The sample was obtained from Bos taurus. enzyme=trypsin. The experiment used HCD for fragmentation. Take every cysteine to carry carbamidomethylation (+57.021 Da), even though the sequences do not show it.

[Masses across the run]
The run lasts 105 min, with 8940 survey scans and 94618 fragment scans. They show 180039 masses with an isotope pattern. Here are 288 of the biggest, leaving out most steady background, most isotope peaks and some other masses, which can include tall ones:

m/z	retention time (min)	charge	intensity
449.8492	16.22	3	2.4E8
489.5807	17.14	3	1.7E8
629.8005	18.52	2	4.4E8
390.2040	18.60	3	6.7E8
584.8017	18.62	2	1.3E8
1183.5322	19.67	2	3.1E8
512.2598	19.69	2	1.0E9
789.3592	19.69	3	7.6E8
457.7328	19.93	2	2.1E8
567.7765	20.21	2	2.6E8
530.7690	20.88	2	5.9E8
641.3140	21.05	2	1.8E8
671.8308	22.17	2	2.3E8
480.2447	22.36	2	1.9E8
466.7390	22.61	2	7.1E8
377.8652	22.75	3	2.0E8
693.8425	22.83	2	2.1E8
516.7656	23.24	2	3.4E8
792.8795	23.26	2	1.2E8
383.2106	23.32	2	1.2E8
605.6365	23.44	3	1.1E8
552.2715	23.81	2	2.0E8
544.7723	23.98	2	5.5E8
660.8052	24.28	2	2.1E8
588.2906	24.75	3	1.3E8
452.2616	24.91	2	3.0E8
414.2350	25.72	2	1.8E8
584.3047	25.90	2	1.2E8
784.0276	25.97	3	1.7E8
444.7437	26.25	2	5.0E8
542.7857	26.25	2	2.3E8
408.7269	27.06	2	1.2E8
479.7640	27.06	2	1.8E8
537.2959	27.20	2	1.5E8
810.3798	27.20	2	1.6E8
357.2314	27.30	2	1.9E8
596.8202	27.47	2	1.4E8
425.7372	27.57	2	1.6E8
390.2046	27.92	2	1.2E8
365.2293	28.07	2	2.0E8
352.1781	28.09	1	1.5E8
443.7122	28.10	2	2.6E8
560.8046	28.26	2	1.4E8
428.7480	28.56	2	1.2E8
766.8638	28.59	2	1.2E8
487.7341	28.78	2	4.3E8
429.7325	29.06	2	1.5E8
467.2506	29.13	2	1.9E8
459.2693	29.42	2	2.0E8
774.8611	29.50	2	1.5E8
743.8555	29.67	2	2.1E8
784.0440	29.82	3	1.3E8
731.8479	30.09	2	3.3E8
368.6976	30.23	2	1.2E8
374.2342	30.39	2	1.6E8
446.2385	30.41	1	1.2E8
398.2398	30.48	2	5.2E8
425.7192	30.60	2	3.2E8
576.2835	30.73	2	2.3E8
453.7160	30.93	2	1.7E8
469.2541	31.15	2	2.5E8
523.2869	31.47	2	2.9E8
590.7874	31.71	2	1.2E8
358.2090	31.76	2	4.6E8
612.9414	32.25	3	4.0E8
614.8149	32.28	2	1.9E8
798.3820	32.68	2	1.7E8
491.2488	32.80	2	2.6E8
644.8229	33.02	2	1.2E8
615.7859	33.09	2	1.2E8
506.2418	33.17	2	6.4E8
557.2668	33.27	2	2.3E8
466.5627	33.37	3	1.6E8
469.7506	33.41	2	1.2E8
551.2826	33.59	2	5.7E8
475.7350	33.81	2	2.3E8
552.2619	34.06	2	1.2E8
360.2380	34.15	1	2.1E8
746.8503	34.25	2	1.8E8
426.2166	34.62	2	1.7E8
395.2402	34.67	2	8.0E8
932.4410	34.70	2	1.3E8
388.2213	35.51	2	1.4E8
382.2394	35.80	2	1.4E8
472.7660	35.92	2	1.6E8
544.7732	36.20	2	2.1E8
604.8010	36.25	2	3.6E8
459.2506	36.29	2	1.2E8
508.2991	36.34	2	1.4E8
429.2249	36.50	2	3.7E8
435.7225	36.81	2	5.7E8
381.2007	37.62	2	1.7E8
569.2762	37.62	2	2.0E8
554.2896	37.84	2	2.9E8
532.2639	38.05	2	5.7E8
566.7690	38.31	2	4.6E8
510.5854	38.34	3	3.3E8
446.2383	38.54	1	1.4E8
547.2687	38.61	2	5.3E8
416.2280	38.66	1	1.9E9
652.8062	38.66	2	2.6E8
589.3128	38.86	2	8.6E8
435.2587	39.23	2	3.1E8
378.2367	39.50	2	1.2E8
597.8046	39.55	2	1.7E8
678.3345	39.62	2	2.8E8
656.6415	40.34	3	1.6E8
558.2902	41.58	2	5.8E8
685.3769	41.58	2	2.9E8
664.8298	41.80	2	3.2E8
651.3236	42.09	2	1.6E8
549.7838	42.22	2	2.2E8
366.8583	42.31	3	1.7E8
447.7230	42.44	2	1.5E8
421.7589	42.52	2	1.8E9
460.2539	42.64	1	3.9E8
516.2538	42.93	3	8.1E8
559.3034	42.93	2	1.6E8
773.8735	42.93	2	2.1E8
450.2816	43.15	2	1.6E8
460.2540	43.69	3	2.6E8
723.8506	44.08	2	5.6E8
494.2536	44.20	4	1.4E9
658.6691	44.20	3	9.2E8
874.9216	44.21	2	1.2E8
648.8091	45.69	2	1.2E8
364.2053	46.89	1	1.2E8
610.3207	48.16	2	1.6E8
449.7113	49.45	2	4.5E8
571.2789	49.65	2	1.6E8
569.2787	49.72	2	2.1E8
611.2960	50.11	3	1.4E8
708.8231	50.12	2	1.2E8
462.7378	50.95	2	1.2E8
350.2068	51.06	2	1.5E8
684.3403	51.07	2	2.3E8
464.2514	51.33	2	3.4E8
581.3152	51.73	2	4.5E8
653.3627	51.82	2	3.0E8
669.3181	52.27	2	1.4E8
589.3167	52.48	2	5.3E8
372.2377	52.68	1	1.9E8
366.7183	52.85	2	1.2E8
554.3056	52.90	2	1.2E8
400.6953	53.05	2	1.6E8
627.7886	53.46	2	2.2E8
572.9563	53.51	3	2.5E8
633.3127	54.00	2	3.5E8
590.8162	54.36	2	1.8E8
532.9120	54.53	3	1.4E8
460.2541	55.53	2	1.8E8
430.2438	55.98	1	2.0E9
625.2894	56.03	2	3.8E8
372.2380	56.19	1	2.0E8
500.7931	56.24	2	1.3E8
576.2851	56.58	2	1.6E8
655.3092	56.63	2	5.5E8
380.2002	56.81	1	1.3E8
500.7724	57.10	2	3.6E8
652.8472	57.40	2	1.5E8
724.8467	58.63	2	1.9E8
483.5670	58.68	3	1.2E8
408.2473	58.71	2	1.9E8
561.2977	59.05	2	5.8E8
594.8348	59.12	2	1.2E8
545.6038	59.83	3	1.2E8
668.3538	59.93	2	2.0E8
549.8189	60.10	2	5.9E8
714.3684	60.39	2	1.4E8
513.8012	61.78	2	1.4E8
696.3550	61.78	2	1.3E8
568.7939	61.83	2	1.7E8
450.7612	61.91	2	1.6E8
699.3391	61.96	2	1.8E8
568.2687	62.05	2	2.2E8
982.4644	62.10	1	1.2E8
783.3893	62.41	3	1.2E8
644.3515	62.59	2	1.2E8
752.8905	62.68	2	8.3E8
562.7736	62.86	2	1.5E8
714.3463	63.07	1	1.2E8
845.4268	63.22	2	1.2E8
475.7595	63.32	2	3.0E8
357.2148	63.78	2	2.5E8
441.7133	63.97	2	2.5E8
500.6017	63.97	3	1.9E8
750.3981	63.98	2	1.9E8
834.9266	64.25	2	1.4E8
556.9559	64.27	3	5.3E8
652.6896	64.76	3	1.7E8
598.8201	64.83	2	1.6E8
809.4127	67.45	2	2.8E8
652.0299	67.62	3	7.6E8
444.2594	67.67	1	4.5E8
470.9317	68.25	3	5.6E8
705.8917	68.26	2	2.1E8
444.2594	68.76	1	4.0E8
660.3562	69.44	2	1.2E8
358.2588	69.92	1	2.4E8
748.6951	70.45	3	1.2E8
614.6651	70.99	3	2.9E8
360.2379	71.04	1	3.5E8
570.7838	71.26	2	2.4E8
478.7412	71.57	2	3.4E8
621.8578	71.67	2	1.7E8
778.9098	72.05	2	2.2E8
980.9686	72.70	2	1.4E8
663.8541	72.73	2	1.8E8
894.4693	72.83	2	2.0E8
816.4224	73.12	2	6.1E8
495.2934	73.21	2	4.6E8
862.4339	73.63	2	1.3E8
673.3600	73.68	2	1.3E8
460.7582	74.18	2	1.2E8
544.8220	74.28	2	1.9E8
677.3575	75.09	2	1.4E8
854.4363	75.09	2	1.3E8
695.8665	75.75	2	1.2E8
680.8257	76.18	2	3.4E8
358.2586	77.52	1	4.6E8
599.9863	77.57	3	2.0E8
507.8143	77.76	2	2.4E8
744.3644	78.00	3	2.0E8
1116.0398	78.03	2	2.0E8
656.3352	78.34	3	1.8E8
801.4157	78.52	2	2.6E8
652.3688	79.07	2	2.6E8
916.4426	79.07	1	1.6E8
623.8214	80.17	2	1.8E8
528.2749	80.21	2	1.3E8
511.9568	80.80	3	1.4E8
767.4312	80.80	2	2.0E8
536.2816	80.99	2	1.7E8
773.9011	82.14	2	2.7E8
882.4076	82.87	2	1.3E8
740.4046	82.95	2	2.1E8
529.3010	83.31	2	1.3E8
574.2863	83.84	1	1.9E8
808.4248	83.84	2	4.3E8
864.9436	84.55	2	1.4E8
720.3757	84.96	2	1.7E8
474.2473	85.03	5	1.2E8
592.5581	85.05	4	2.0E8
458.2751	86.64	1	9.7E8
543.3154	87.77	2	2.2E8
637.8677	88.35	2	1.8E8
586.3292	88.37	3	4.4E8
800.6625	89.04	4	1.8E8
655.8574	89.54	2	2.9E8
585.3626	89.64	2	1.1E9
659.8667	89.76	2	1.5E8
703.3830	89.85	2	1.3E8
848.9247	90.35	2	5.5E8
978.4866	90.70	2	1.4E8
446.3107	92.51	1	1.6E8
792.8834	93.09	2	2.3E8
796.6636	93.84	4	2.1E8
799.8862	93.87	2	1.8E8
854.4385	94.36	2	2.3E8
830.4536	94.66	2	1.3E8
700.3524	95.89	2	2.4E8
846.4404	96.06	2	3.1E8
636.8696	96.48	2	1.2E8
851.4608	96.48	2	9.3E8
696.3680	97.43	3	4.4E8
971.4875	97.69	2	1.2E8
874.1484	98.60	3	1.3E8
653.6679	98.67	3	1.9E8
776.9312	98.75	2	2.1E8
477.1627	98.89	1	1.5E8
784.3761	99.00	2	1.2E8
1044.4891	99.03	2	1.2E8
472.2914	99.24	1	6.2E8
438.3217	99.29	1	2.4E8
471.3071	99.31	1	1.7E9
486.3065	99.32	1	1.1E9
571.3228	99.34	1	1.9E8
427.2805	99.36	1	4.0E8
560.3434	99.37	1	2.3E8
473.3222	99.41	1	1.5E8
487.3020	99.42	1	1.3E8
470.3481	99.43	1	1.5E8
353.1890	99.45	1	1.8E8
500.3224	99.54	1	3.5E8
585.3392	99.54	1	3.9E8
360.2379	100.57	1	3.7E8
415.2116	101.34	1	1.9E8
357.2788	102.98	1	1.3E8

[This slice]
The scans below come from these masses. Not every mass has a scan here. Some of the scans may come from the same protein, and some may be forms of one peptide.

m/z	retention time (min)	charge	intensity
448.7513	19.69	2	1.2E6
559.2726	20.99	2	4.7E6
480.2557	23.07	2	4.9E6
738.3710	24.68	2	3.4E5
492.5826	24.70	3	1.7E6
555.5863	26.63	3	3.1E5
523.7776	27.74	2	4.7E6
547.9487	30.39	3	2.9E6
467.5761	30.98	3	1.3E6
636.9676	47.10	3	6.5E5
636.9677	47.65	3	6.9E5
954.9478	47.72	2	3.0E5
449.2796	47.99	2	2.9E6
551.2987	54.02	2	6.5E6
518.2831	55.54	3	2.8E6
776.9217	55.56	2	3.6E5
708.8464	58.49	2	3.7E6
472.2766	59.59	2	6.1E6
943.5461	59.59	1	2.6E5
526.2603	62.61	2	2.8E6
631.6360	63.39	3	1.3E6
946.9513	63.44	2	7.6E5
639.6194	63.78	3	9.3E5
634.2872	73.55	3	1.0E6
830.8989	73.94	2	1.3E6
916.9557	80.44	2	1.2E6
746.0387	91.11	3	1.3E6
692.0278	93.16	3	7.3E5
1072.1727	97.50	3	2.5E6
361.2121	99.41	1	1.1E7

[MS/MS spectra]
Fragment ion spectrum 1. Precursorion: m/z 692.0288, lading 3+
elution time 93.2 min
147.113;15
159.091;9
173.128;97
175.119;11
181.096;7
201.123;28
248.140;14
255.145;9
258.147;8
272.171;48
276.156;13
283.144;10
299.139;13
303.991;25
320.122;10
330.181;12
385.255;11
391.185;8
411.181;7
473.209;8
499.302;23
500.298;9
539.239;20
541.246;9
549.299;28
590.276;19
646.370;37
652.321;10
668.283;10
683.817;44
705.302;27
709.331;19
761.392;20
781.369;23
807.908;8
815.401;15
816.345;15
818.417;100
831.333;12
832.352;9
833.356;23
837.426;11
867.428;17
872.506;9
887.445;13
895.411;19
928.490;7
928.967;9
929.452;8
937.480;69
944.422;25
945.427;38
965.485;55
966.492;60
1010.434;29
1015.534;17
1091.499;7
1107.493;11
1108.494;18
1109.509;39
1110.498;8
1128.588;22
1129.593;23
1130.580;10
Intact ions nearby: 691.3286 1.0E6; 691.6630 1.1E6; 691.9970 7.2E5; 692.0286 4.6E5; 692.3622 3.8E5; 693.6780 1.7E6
Match: SITVTRLEDLLQDAQDEK [confident, 99%]
Source protein: Plectin (PLEC, E1BF59)
Fragment annotation: {"y1": 147.113, "y2": 276.156, "y3": 391.185, "y5": 590.276, "y6": 705.302, "y7": 833.356, "y14^2": 837.426, "y16^2": 937.480, "b2": 201.123, "b9": 1015.534, "y2-H2O": 258.147, "y7-NH3": 816.345, "y16-H2O^2": 928.490, "y16-NH3^2": 928.967, "a2": 173.128}
Likely interfering peptide: ICHQIEYYFGDFNLPR/3 at m/z 691.33, with y1 175.119, y2 272.171, y3 385.255, b3 411.181, y4 499.302, b4 539.239, y5 646.370, b5 652.321, y6 761.392, b6 781.369, y7 818.417, y8 965.485, b8 1107.493

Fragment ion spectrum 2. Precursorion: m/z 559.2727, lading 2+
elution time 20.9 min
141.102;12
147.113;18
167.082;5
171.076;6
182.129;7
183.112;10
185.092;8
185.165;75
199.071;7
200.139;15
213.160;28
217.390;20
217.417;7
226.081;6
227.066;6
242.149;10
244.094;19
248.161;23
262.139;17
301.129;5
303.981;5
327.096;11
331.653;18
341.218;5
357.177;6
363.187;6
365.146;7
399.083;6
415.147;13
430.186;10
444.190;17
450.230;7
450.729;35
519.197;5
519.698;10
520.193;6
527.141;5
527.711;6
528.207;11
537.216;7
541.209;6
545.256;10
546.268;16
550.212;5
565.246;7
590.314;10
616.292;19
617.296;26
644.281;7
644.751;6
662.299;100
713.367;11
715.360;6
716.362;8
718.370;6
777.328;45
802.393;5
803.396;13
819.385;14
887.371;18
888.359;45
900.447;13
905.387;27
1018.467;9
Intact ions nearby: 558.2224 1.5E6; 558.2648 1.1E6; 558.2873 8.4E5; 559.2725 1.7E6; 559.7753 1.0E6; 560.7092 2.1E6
Match: VLQDPSDDTK [confident, 99%]
Source protein: Plectin (PLEC, E1BF59)
Fragment annotation: {"y1": 147.113, "y2": 248.161, "y3": 363.187, "y5": 565.246, "y6": 662.299, "y6^2": 331.653, "y7": 777.328, "y8": 905.387, "y9": 1018.467, "b2": 213.160, "b3": 341.218, "y8-H2O": 887.371, "y8-NH3": 888.359, "y8-H2O^2": 444.190, "a2": 185.165, "int(PS-H2O)": 167.082, "int(PS)": 185.092, "int(LQ)": 242.149, "int(QD)": 244.094, "int(LQD)": 357.177, "int(DPSD)": 415.147}
Likely interfering peptide: ESPSVAGPEDK/2 at m/z 558.26, with y2 262.139, y5 545.256, y6 616.292, y7 715.360, y8 802.393

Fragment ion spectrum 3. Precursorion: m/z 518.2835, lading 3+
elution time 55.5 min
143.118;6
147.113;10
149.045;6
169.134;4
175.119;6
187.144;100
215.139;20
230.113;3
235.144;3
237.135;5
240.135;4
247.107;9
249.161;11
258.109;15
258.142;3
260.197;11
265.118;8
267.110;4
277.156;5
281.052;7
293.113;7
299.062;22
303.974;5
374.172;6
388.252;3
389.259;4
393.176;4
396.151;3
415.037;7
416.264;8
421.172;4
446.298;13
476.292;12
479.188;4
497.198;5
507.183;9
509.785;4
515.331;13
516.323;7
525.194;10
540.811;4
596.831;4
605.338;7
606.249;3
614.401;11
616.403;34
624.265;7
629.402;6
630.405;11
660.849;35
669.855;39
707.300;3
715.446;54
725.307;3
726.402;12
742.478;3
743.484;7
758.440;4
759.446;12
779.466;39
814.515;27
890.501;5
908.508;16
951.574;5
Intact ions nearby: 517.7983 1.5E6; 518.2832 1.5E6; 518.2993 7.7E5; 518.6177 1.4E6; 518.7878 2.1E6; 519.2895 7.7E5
Match: TLEEEHVTVVQLR [confident, 99%]
Source protein: Plectin (PLEC, E1BF59)
Fragment annotation: {"y1": 175.119, "y3": 416.264, "y4": 515.331, "y5": 614.401, "y6": 715.446, "y7": 814.515, "y8": 951.574, "y8^2": 476.292, "y9^2": 540.811, "y10^2": 605.338, "y11^2": 669.855, "y12^2": 726.402, "b2": 215.139, "y11-H2O^2": 660.849, "a2": 187.144, "int(HV)": 237.135, "int(EH)": 267.110, "int(EEH)": 396.151, "int(EEEH)": 525.194}
Likely interfering peptide: GAEYVASVLK/2 at m/z 518.79, with y1 147.113, b3 258.109, y2 260.197, b4 421.172, y4 446.298, y6 616.403, y7 779.466, y8 908.508

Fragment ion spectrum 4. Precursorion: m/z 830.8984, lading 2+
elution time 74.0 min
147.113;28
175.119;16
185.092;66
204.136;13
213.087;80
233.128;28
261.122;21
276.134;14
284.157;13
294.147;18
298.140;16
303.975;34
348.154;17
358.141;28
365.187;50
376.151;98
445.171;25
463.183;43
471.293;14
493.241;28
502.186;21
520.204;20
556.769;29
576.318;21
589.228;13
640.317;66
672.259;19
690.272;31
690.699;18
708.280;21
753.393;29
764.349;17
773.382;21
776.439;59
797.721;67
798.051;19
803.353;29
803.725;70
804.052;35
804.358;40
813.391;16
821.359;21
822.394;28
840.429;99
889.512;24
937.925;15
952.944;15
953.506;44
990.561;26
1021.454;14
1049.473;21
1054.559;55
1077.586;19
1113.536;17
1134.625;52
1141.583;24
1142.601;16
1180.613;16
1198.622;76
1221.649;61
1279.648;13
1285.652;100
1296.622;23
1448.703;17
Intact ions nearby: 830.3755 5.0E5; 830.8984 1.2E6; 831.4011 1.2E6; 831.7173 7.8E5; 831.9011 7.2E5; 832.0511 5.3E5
Match: DPYSGSTISLFQAM(ox)K [confident, 99%]
Source protein: Plectin (PLEC, E1BF59)
Fragment annotation: {"y1": 147.113, "y2": 294.147, "y3": 365.187, "y4": 493.241, "y5": 640.317, "y6": 753.393, "y7": 840.429, "y8": 953.506, "y9": 1054.559, "y10": 1141.583, "y11": 1198.622, "y12": 1285.652, "y13": 1448.703, "y14^2": 773.382, "b2": 213.087, "b3": 376.151, "b4": 463.183, "b5": 520.204, "b7": 708.280, "b8": 821.359, "b12": 1296.622, "y5-CH4SO": 576.318, "y8-CH4SO": 889.512, "y9-CH4SO": 990.561, "y10-CH4SO": 1077.586, "y11-H2O": 1180.613, "y12-CH4SO": 1221.649, "b3-H2O": 358.141, "b4-H2O": 445.171, "b5-H2O": 502.186, "b6-H2O": 589.228, "b7-H2O": 690.272, "b8-H2O": 803.353, "a2": 185.092, "a3": 348.154, "precursor-NH3^2": 822.394, "int(PY-CO)": 233.128, "int(PY)": 261.122, "int(FQ)": 276.134}

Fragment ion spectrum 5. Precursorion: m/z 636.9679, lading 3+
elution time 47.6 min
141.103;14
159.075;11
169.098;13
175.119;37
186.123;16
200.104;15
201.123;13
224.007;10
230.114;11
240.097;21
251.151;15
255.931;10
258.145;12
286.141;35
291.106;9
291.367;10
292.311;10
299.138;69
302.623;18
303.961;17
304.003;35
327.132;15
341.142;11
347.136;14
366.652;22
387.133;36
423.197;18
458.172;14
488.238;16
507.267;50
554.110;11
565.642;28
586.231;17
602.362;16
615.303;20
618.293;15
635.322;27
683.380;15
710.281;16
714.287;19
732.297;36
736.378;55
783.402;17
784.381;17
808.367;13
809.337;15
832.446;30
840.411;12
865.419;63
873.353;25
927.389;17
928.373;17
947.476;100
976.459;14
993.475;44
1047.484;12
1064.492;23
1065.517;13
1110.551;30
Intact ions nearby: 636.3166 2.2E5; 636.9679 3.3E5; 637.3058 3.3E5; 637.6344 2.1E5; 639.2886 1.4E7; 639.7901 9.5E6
Match: EQM(ox)AQQLAQETQGFQR [confident, 99%]
Source protein: Plectin (PLEC, E1BF59)
Fragment annotation: {"y1": 175.119, "y4": 507.267, "y5": 635.322, "y6": 736.378, "y7": 865.419, "y8": 993.475, "y9": 1064.492, "b6": 732.297, "y5-NH3": 618.293, "y8-NH3": 976.459, "y8-H2O^2": 488.238, "y9-NH3": 1047.484, "b2-H2O": 240.097, "b3-H2O": 387.133, "b4-H2O": 458.172, "b5-H2O": 586.231, "b6-H2O": 714.287, "a2": 230.114, "int(QM(ox)A)": 347.136}

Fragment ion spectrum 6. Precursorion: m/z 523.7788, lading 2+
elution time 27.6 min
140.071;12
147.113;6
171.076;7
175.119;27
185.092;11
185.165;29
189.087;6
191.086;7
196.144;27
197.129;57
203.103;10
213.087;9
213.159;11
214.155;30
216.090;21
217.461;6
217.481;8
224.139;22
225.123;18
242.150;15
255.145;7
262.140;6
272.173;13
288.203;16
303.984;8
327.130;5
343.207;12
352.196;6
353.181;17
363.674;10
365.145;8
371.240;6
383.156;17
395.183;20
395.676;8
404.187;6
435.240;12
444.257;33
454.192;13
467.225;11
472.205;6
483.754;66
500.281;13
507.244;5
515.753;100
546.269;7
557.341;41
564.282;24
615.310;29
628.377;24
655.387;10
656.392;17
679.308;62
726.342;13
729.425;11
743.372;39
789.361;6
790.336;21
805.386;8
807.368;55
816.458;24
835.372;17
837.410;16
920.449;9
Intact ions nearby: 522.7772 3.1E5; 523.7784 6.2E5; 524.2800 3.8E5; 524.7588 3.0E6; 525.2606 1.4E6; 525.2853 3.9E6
Match: ETSTALTAPR [confident, 99%]
Source protein: Plectin (PLEC, E1BF59)
Fragment annotation: {"y1": 175.119, "y2": 272.173, "y3": 343.207, "y4": 444.257, "y5": 557.341, "y6": 628.377, "y7": 729.425, "y8": 816.458, "y2-NH3": 255.145, "b2-H2O": 213.087, "b5-H2O": 472.205, "a2": 203.103}
Likely interfering peptide: QLQDEM(ox)LR/2 at m/z 524.76, with b2 242.150, y2 288.203, y3 435.240, y4 564.282, y5 679.308, y6 807.368, y7 920.449

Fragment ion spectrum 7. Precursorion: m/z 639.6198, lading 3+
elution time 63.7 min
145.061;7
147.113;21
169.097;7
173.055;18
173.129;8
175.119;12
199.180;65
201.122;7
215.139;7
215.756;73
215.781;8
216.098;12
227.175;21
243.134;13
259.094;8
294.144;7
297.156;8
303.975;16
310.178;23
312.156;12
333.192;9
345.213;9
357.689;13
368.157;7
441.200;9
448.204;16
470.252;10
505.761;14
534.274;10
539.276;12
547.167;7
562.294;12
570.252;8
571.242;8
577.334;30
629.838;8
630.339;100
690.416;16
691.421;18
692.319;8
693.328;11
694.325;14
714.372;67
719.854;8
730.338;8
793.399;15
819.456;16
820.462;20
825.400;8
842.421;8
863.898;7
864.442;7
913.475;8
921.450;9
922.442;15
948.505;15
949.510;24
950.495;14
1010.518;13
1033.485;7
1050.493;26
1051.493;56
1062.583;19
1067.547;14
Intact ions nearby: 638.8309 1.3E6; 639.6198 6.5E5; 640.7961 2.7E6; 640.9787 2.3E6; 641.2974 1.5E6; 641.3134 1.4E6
Match: GDECQM(ox)LGPAQPFHWK [confident, 99%]
Source protein: Plectin (PLEC, E1BF59)
Fragment annotation: {"y1": 147.113, "y2": 333.192, "y3": 470.252, "y5": 714.372, "y5^2": 357.689, "y7": 913.475, "y8": 1010.518, "y8^2": 505.761, "y9": 1067.547, "y9^2": 534.274, "b2": 173.055, "y6-NH3": 825.400, "y12-NH3^2": 719.854, "y14-H2O^2": 863.898, "a2": 145.061, "int(PAQ)": 297.156}
Likely interfering peptide: QSLEELGPIYK/2 at m/z 638.84, with b2 216.098, y2 310.178, y5 577.334, y6 690.416, y7 819.456, y8 948.505

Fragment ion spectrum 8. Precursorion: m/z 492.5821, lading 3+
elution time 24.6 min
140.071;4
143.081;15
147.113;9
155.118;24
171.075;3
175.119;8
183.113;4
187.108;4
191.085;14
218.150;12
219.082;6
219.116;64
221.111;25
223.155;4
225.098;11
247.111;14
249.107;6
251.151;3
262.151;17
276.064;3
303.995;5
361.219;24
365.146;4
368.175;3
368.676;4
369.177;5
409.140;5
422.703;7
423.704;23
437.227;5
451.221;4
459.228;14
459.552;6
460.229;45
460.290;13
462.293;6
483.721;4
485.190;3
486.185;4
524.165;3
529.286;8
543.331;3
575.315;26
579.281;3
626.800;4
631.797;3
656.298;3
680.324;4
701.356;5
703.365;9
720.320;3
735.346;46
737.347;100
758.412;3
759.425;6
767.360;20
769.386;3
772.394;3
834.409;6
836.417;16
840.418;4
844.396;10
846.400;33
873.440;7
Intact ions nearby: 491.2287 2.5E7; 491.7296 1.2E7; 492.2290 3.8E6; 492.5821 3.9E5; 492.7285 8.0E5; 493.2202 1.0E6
Relative to scan 6, this peptide measures about 429.18 Da heavier. Moved by the same mass: that scan's y2 to 701.356 (y6 here), y3 to 772.394 (y7 here), y4 to 873.440 (y8 here).
Match: ETSTALTAPRDDAK [fairly confident, 90%]
Source protein: Plectin (PLEC, E1BF59)
Fragment annotation: {"y1": 147.113, "y2": 218.150, "y6": 701.356, "y7": 772.394, "y8": 873.440, "y8^2": 437.227, "y10^2": 529.286}
Likely interfering peptide: M(ox)VCDVVSR/2 at m/z 491.23, with y1 175.119, b2 247.111, y2 262.151, y3 361.219, y4 460.290, y5 575.315, y6 735.346, y7 834.409

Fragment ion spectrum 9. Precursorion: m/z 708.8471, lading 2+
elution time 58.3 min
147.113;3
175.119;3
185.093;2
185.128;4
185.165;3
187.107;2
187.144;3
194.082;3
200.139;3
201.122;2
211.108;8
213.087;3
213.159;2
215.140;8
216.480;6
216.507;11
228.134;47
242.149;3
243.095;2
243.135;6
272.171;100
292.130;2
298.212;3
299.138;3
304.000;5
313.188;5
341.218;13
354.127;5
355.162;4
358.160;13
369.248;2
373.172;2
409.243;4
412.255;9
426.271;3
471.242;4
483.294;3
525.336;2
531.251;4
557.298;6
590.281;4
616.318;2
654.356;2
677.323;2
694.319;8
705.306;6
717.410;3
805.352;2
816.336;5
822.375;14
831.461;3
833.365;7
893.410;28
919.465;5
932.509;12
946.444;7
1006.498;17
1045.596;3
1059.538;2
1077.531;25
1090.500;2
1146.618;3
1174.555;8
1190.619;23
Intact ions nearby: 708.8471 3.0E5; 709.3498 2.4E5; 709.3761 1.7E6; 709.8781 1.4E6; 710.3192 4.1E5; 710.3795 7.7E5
Relative to scan 1, this peptide measures about 657.38 Da lighter. Shared peaks include scan 1's y1, y5, y6 and y7.
Match: LEDLLQDAQDEK [confident, 99%]
Source protein: Plectin (PLEC, E1BF59)
Fragment annotation: {"y1": 147.113, "y5": 590.281, "y6": 705.306, "y7": 833.365, "y8": 946.444, "y9": 1059.538, "y10": 1174.555, "b2": 243.135, "b3": 358.160, "b4": 471.242, "y3-H2O": 373.172, "y7-NH3": 816.336, "a2": 215.140}
Likely interfering peptide: VQIALAQYSGDPR/2 at m/z 709.38, with y1 175.119, b2 228.134, y2 272.171, b3 341.218, b4 412.255, b5 525.336, y5 531.251, y6 694.319, y7 822.375, y8 893.410, y9 1006.498, y10 1077.531, y11 1190.619

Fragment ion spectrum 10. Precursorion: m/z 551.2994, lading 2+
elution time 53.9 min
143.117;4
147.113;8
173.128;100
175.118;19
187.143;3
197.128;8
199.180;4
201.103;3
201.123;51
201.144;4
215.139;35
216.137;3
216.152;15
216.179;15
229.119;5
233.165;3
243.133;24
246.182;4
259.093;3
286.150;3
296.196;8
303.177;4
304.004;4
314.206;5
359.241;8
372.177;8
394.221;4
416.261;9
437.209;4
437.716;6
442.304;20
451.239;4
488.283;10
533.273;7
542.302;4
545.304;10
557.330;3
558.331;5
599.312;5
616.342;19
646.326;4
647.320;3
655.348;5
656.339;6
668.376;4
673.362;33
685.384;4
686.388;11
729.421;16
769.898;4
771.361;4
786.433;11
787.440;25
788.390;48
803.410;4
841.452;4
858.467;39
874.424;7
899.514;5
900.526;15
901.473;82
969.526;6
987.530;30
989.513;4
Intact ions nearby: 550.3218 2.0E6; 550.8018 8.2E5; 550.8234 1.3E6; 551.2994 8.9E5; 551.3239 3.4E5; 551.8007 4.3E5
Match: SILDQELQR [confident, 99%]
Source protein: Plectin (PLEC, E1BF59)
Fragment annotation: {"y1": 175.118, "y2": 303.177, "y3": 416.261, "y4": 545.304, "y5": 673.362, "y6": 788.390, "y7": 901.473, "y7^2": 451.239, "b2": 201.123, "b3": 314.206, "y2-NH3": 286.150, "y5-H2O": 655.348, "y5-NH3": 656.339, "y6-NH3": 771.361, "b3-H2O": 296.196, "a2": 173.128, "int(EL-CO)": 215.139, "int(LD)": 229.119, "int(EL)": 243.133}

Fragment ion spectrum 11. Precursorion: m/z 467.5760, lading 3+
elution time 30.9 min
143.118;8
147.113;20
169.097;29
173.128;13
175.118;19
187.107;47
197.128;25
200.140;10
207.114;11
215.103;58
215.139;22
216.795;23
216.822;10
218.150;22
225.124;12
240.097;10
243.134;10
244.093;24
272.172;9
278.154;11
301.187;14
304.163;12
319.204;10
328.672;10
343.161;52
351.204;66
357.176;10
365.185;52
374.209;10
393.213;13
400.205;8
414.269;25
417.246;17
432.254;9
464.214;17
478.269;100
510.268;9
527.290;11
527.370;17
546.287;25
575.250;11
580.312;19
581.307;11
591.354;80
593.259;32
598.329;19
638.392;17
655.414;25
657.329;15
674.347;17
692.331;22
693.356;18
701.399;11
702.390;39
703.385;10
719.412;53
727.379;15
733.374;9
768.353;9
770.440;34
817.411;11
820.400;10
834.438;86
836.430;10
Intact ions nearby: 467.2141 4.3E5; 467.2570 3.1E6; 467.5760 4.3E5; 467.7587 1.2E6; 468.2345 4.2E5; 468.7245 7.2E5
Match: QRELAEQELER [fairly confident, 90%]
Source protein: Plectin (PLEC, E1BF59)
Fragment annotation: {"y1": 175.118, "y2": 304.163, "y3": 417.246, "y4": 546.287, "y5": 674.347, "b4": 527.290, "b5": 598.329, "b6": 727.379, "y5-NH3": 657.329, "y5-H2O^2": 328.672, "b4-NH3": 510.268, "b5-H2O": 580.312, "b5-NH3": 581.307}
Likely interfering peptide: VDQIIM(ox)AK/2 at m/z 467.26, with y1 147.113, b2 215.103, y2 218.150, b3 343.161, y3 365.185, y4 478.269, y5 591.354, y6 719.412, y7 834.438

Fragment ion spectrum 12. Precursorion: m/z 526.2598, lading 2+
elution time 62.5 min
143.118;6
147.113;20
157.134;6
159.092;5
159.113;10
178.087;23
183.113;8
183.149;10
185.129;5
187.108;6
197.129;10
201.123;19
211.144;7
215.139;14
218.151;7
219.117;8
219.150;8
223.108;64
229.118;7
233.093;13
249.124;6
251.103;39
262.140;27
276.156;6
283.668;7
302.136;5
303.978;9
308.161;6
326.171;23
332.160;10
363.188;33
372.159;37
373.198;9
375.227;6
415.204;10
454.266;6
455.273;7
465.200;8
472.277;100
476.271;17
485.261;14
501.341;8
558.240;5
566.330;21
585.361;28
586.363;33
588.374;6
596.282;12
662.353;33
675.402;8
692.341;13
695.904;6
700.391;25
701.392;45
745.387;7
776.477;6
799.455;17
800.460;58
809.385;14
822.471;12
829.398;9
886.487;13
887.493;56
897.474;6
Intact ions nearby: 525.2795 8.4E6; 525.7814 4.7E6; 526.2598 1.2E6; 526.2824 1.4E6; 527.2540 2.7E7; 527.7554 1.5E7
Match: ELM(ox)WLSEK [confident, 99%]
Source protein: Plectin (PLEC, E1BF59)
Fragment annotation: {"y1": 147.113, "y2": 276.156, "y3": 363.188, "y4": 476.271, "y5": 662.353, "y6": 809.385, "y6-CH4SO": 745.387, "b3-CH4SO": 326.171, "b3-H2O": 372.159, "b4-H2O": 558.240, "a2": 215.139, "immonium W": 159.092}
Likely interfering peptide: YSVDIPLDK/2 at m/z 525.28, with b2 251.103, y2 262.140, y3 375.227, b4 465.200, y4 472.277, y5 585.361, y6 700.391, y7 799.455, y8 886.487

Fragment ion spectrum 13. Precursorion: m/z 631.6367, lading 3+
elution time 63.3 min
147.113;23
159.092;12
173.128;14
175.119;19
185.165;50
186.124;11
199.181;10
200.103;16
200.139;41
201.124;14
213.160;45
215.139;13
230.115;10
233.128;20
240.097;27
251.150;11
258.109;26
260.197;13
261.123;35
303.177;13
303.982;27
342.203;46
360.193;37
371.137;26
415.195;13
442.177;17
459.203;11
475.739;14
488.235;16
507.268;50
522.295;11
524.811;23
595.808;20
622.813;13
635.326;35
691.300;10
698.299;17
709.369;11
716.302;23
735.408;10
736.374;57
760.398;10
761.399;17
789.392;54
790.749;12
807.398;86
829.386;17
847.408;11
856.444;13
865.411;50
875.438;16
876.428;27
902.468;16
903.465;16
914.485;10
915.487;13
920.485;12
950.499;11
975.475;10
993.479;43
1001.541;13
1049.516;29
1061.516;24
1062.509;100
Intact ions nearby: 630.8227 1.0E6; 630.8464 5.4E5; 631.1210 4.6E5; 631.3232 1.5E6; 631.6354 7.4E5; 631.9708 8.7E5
Compared with scan 5, this peptide measures about 15.99 Da lighter. Shared peaks include scan 5's y1, y4, y5, y6, y7 and y8. Moved by the same mass: scan 5's b6 to 716.302.
Match: EQMAQQLAQETQGFQR [confident, 99%]
Source protein: Plectin (PLEC, E1BF59)
Fragment annotation: {"y1": 175.119, "y2": 303.177, "y4": 507.268, "y5": 635.326, "y6": 736.374, "y7": 865.411, "y8": 993.479, "b2": 258.109, "b6": 716.302, "b7": 829.386, "y7-H2O": 847.408, "y8-H2O": 975.475, "y8-H2O^2": 488.235, "b2-H2O": 240.097, "b3-H2O": 371.137, "b4-H2O": 442.177, "b6-H2O": 698.299, "a2": 230.115, "int(QMAQ)": 459.203}

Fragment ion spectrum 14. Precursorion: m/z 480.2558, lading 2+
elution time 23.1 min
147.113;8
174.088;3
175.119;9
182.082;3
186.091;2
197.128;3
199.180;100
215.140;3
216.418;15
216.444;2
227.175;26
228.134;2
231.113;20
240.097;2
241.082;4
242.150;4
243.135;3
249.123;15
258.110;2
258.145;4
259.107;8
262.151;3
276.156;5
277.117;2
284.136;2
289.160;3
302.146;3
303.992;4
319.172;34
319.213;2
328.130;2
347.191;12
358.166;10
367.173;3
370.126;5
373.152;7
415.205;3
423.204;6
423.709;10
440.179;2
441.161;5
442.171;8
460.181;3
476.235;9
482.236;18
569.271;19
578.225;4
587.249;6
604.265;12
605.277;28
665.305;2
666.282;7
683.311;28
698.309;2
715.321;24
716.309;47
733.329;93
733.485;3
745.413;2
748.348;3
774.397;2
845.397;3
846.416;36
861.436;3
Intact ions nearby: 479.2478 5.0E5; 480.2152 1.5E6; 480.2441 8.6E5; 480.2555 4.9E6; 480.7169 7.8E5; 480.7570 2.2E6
Match: LLQEEAEK [confident, 99%]
Source protein: Plectin (PLEC, E1BF59)
Fragment annotation: {"y1": 147.113, "y2": 276.156, "y3": 347.191, "y4": 476.235, "y5": 605.277, "y6": 733.329, "y6^2": 367.173, "y7": 846.416, "y7^2": 423.709, "b2": 227.175, "y2-H2O": 258.145, "y6-H2O": 715.321, "y6-NH3": 716.309, "y6-H2O^2": 358.166, "y7-NH3^2": 415.205, "a2": 199.180, "int(QE-H2O)": 240.097, "int(LQ)": 242.150, "int(QE)": 258.110}

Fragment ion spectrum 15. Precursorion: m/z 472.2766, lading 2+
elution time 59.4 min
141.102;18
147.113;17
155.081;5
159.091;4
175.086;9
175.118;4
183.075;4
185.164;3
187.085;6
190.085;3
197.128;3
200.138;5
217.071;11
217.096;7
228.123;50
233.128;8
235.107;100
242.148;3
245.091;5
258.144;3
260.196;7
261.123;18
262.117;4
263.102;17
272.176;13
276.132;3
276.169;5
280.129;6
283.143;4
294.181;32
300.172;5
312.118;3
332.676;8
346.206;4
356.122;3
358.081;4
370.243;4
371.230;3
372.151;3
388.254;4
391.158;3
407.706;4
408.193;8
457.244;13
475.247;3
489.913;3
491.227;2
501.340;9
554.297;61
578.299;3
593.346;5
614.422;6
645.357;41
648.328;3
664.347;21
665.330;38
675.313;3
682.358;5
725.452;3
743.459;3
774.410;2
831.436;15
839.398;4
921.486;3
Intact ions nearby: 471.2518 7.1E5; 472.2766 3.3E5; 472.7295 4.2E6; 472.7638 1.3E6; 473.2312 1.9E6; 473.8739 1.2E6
Match: EAELLQLK [fairly confident, 90%]
Source protein: Plectin (PLEC, E1BF59)
Fragment annotation: {"y1": 147.113, "y2": 260.196, "y3": 388.254, "y4": 501.340, "y5": 614.422, "y6": 743.459, "y3-H2O": 370.243, "y3-NH3": 371.230, "y6-H2O": 725.452, "b2-H2O": 183.075, "b3-H2O": 312.118}
Likely interfering peptide: DFQPYFK/2 at m/z 472.73, with b2 263.102, y2 294.181, b3 391.158, y3 457.244, y4 554.297, y5 682.358

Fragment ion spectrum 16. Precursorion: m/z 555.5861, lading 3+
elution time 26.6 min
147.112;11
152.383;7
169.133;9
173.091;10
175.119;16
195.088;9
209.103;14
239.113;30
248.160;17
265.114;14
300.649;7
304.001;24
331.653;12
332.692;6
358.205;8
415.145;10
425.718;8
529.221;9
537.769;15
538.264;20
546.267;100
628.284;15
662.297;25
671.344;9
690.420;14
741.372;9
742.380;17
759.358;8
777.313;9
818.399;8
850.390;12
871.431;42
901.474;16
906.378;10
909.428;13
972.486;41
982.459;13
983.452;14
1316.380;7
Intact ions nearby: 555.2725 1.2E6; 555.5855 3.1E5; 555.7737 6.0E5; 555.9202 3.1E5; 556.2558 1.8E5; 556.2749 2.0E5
Match: EM(ox)NRVLEDPSDDTK [fairly confident, 90%]
Source protein: Plectin (PLEC, E1BF59)
Fragment annotation: {"y1": 147.112, "y2": 248.160, "y6": 662.297, "y6^2": 331.653, "y8": 906.378, "y3-H2O^2": 173.091, "b4-H2O": 529.221, "b4-H2O^2": 265.114, "b5-H2O": 628.284, "b6-H2O": 741.372, "int(DPSD)": 415.145}

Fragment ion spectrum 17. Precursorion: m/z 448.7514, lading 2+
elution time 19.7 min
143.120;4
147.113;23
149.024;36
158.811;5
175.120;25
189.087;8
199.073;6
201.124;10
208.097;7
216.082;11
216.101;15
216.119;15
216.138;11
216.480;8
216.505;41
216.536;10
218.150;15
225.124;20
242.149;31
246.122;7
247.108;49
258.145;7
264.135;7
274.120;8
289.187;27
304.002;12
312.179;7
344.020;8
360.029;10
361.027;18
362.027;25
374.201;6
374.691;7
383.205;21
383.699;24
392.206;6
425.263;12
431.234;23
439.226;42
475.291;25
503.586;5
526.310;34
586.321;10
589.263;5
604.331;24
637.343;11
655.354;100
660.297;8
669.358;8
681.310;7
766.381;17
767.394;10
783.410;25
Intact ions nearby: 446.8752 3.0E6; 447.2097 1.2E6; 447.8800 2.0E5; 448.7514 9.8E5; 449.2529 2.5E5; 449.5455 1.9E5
Match: LQETLHR [confident, 99%]
Source protein: Plectin (PLEC, E1BF59)
Fragment annotation: {"y1": 175.120, "y2": 312.179, "y3": 425.263, "y4": 526.310, "y5": 655.354, "y6": 783.410, "y6^2": 392.206, "b2": 242.149, "y5-H2O": 637.343, "y6-NH3": 766.381, "y6-H2O^2": 383.205, "y6-NH3^2": 383.699, "b2-NH3": 225.124}

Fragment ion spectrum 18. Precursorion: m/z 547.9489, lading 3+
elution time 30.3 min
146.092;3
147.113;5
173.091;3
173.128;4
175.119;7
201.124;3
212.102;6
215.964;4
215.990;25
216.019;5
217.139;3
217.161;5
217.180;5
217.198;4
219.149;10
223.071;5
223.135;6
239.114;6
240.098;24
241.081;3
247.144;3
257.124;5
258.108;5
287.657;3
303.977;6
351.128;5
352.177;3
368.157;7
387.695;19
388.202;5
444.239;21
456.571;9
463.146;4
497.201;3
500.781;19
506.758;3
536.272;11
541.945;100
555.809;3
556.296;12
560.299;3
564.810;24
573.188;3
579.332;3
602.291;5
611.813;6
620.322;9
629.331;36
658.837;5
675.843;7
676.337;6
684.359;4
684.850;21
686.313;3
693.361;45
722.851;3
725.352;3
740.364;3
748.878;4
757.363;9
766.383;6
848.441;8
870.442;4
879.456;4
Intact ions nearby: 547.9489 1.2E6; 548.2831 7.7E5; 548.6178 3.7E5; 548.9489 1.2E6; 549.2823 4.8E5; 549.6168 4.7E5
Match: QQQEQLLAEENRR [confident, 99%]
Source protein: Plectin (PLEC, E1BF59)
Fragment annotation: {"y1": 175.119, "y3^2": 223.135, "y4^2": 287.657, "y5^2": 352.177, "y6^2": 387.695, "y7^2": 444.239, "y8^2": 500.781, "y9^2": 564.810, "y10^2": 629.331, "y11^2": 693.361, "b2": 257.124, "y4-H2O": 556.296, "y6-NH3": 757.363, "y7-NH3": 870.442, "y9-H2O^2": 555.809, "y10-H2O^2": 620.322, "y11-H2O^2": 684.359, "y11-NH3^2": 684.850, "y12-NH3^2": 748.878, "b2-H2O": 239.114, "b2-NH3": 240.098, "b3-NH3": 368.157, "b4-NH3": 497.201, "b12-H2O^2": 725.352, "precursor-H2O^3": 541.945, "int(QE)": 258.108}

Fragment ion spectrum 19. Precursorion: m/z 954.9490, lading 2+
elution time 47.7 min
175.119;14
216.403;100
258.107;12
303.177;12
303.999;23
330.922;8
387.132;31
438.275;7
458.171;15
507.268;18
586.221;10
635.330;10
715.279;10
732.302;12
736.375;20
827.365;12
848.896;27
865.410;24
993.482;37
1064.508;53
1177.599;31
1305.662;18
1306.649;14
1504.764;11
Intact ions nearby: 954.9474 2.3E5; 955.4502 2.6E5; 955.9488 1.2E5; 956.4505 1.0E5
The same neutral mass as scan 5, at another charge and at about the same time. Recurring here: that scan's b6, y1, y4, y5, y6, y7, y8 and y9.
Match: EQM(ox)AQQLAQETQGFQR [confident, 99%]
Source protein: Plectin (PLEC, E1BF59)
Fragment annotation: {"y1": 175.119, "y2": 303.177, "y4": 507.268, "y5": 635.330, "y6": 736.375, "y7": 865.410, "y8": 993.482, "y9": 1064.508, "y10": 1177.599, "y11": 1305.662, "y13": 1504.764, "b2": 258.107, "b6": 732.302, "b3-H2O": 387.132, "b4-H2O": 458.171, "b5-H2O": 586.221, "b6-NH3": 715.279, "b7-H2O": 827.365}

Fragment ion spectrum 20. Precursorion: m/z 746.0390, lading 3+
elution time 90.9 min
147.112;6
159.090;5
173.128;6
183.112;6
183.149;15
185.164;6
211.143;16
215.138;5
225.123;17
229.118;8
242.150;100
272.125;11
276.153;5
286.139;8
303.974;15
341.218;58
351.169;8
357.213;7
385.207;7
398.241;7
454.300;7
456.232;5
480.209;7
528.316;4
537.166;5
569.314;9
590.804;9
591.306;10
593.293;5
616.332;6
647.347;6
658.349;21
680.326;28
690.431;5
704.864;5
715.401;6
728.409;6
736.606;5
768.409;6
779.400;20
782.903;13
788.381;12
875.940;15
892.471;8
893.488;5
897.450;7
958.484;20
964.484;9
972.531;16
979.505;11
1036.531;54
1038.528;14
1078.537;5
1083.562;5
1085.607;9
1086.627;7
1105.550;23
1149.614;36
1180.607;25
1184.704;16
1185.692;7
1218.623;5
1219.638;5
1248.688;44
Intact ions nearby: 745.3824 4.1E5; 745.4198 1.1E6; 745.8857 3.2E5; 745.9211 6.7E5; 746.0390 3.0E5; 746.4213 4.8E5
Match: LDGAEWGVDLPSVEAQLGSHR [confident, 99%]
Source protein: Plectin (PLEC, E1BF59)
Fragment annotation: {"y4": 456.232, "y5": 569.314, "y7": 768.409, "y8": 897.450, "y10": 1083.562, "y11": 1180.607, "y11^2": 590.804, "y12^2": 647.347, "y13^2": 704.864, "y15^2": 782.903, "y16^2": 875.940, "b2": 229.118, "b3": 286.139, "y5-H2O^2": 276.153, "y9-NH3": 979.505, "immonium W": 159.090, "y11^2+i": 591.306}
Likely interfering peptide: IQVLGSLVSLEM(ox)GK/2 at m/z 745.42, with y1 147.112, b2 242.150, b3 341.218, y3 351.169, b4 454.300, y4 480.209, y5 593.293, y6 680.326, y7 779.400, y10 1036.531, y11 1149.614, y12 1248.688

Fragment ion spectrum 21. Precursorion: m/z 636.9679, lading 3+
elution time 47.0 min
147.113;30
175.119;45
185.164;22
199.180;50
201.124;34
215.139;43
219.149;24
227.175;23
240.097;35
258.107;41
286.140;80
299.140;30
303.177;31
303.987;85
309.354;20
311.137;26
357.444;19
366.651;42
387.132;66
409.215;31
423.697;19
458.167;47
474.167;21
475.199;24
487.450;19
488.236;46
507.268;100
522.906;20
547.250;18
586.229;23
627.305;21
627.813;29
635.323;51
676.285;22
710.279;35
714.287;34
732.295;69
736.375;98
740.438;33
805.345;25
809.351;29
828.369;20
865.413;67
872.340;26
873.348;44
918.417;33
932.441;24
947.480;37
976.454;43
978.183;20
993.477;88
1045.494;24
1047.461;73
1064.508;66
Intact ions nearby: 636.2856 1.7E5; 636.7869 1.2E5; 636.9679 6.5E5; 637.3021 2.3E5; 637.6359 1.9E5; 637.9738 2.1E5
The same precursor as scan 5. The peaks in common include scan 5's b6, y1, y4, y5, y6, y7, y8 and y9.
Match: EQM(ox)AQQLAQETQGFQR [confident, 99%]
Source protein: Plectin (PLEC, E1BF59)
Fragment annotation: {"y1": 175.119, "y2": 303.177, "y4": 507.268, "y5": 635.323, "y6": 736.375, "y7": 865.413, "y8": 993.477, "y9": 1064.508, "b2": 258.107, "b6": 732.295, "y8-NH3": 976.454, "y8-H2O^2": 488.236, "b2-H2O": 240.097, "b3-H2O": 387.132, "b4-H2O": 458.167, "b5-H2O": 586.229, "b6-H2O": 714.287, "int(QM(ox)AQ)": 475.199}

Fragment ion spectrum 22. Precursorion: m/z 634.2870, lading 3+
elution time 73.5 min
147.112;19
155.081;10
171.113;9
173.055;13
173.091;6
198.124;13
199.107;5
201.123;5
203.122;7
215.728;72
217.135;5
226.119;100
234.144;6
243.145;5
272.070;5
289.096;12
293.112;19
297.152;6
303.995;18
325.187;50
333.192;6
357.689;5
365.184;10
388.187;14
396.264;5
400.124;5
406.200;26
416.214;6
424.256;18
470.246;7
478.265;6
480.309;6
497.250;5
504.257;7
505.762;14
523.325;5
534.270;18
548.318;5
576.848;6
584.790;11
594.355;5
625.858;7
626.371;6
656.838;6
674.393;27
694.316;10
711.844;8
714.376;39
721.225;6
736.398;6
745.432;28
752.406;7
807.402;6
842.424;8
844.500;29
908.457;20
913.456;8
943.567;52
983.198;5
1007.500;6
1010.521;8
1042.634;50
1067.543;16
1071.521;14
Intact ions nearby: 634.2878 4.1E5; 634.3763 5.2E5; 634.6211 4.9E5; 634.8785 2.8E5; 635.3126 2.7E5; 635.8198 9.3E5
Against scan 7, this peptide measures about 16.00 Da lighter. Recurring here: scan 7's y3, y5, y5^2, y7, y8, y8^2, y9 and y9^2.
Match: GDECQMLGPAQPFHWK [confident, 99%]
Source protein: Plectin (PLEC, E1BF59)
Fragment annotation: {"y1": 147.112, "y2": 333.192, "y3": 470.246, "y5": 714.376, "y5^2": 357.689, "y6": 842.424, "y7": 913.456, "y8": 1010.521, "y8^2": 505.762, "y9": 1067.543, "y9^2": 534.270, "b2": 173.055, "b6": 721.225, "y8-NH3^2": 497.250, "y12-NH3^2": 711.844}

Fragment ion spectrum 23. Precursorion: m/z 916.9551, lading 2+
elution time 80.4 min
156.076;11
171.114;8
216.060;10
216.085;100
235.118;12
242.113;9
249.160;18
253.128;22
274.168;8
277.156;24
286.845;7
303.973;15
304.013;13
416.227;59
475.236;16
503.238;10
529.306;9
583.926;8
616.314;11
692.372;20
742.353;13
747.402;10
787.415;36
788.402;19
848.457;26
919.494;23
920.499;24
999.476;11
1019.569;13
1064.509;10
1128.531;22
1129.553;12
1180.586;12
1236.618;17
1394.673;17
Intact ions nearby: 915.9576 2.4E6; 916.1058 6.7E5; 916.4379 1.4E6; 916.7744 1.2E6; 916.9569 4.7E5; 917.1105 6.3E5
Match: YLYGTGCVAGVYLPGSR [fairly confident, 90%]
Source protein: Plectin (PLEC, E1BF59)
Fragment annotation: {"y4": 416.227, "y5": 529.306, "y6": 692.372, "y8": 848.457, "y9": 919.494, "b2": 277.156, "a2": 249.160, "int(PGS)": 242.113, "y9+i": 920.499}

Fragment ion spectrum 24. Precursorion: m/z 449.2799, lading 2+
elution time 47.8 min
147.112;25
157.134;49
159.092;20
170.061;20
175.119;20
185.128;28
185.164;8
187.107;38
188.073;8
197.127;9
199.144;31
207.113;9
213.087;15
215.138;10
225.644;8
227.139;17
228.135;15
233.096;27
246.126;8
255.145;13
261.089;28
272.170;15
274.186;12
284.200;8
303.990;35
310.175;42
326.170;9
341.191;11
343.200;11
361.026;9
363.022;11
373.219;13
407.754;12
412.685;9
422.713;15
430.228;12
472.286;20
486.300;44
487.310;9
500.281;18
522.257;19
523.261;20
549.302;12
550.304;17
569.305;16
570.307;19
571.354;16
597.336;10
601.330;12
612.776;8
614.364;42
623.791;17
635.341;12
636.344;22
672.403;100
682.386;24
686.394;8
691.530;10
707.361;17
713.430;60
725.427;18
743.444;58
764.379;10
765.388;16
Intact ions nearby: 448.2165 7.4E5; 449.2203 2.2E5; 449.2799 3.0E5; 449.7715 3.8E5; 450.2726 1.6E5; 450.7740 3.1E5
Match: AIVQLTPR [confident, 99%]
Source protein: Plectin (PLEC, E1BF59)
Fragment annotation: {"y1": 175.119, "y2": 272.170, "y3": 373.219, "y4": 486.300, "y5": 614.364, "y6": 713.430, "b2": 185.128, "b3": 284.200, "y2-NH3": 255.145, "y5-NH3": 597.336, "a2": 157.134, "int(QLT)": 343.200}

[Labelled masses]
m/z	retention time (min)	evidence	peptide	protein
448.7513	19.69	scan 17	LQETLHR	PLEC
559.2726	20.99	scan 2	VLQDPSDDTK	PLEC
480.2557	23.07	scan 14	LLQEEAEK	PLEC
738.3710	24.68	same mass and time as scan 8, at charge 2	ETSTALTAPRDDAK	PLEC
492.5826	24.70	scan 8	ETSTALTAPRDDAK	PLEC
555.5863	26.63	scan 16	EM(ox)NRVLEDPSDDTK	PLEC
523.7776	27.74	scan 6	ETSTALTAPR	PLEC
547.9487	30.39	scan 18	QQQEQLLAEENRR	PLEC
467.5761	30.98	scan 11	QRELAEQELER	PLEC
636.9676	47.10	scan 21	EQM(ox)AQQLAQETQGFQR	PLEC
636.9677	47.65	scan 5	EQM(ox)AQQLAQETQGFQR	PLEC
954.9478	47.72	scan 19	EQM(ox)AQQLAQETQGFQR	PLEC
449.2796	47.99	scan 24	AIVQLTPR	PLEC
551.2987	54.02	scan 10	SILDQELQR	PLEC
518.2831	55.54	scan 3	TLEEEHVTVVQLR	PLEC
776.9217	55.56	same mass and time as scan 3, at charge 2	TLEEEHVTVVQLR	PLEC
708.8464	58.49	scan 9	LEDLLQDAQDEK	PLEC
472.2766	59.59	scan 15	EAELLQLK	PLEC
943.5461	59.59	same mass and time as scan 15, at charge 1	EAELLQLK	PLEC
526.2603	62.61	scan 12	ELM(ox)WLSEK	PLEC
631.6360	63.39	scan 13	EQMAQQLAQETQGFQR	PLEC
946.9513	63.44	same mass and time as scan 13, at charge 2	EQMAQQLAQETQGFQR	PLEC
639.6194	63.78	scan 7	GDECQM(ox)LGPAQPFHWK	PLEC
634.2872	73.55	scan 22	GDECQMLGPAQPFHWK	PLEC
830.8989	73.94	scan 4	DPYSGSTISLFQAM(ox)K	PLEC
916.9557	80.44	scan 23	YLYGTGCVAGVYLPGSR	PLEC
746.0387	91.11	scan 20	LDGAEWGVDLPSVEAQLGSHR	PLEC
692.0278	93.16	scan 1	SITVTRLEDLLQDAQDEK	PLEC
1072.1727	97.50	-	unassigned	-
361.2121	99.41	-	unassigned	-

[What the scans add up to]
- Scans 1, 2, 3, 4, 5, 6, 7, 8, 9, 10, 11, 12, 13, 14, 15, 16, 17, 18, 19, 20, 21, 22, 23 and 24: 20 peptides of Plectin (PLEC, E1BF59). These scans cover residues 665-685, 754-761, 867-873, 880-897, 916-923, 951-966, 1721-1733, 1812-1822, 2329-2337, 2391-2398, 2477-2492, 2591-2598, 2707-2719, 2966-2975, 3290-3303, 3562-3576, 3621-3634 and 3809-3825 of its 4671 residues.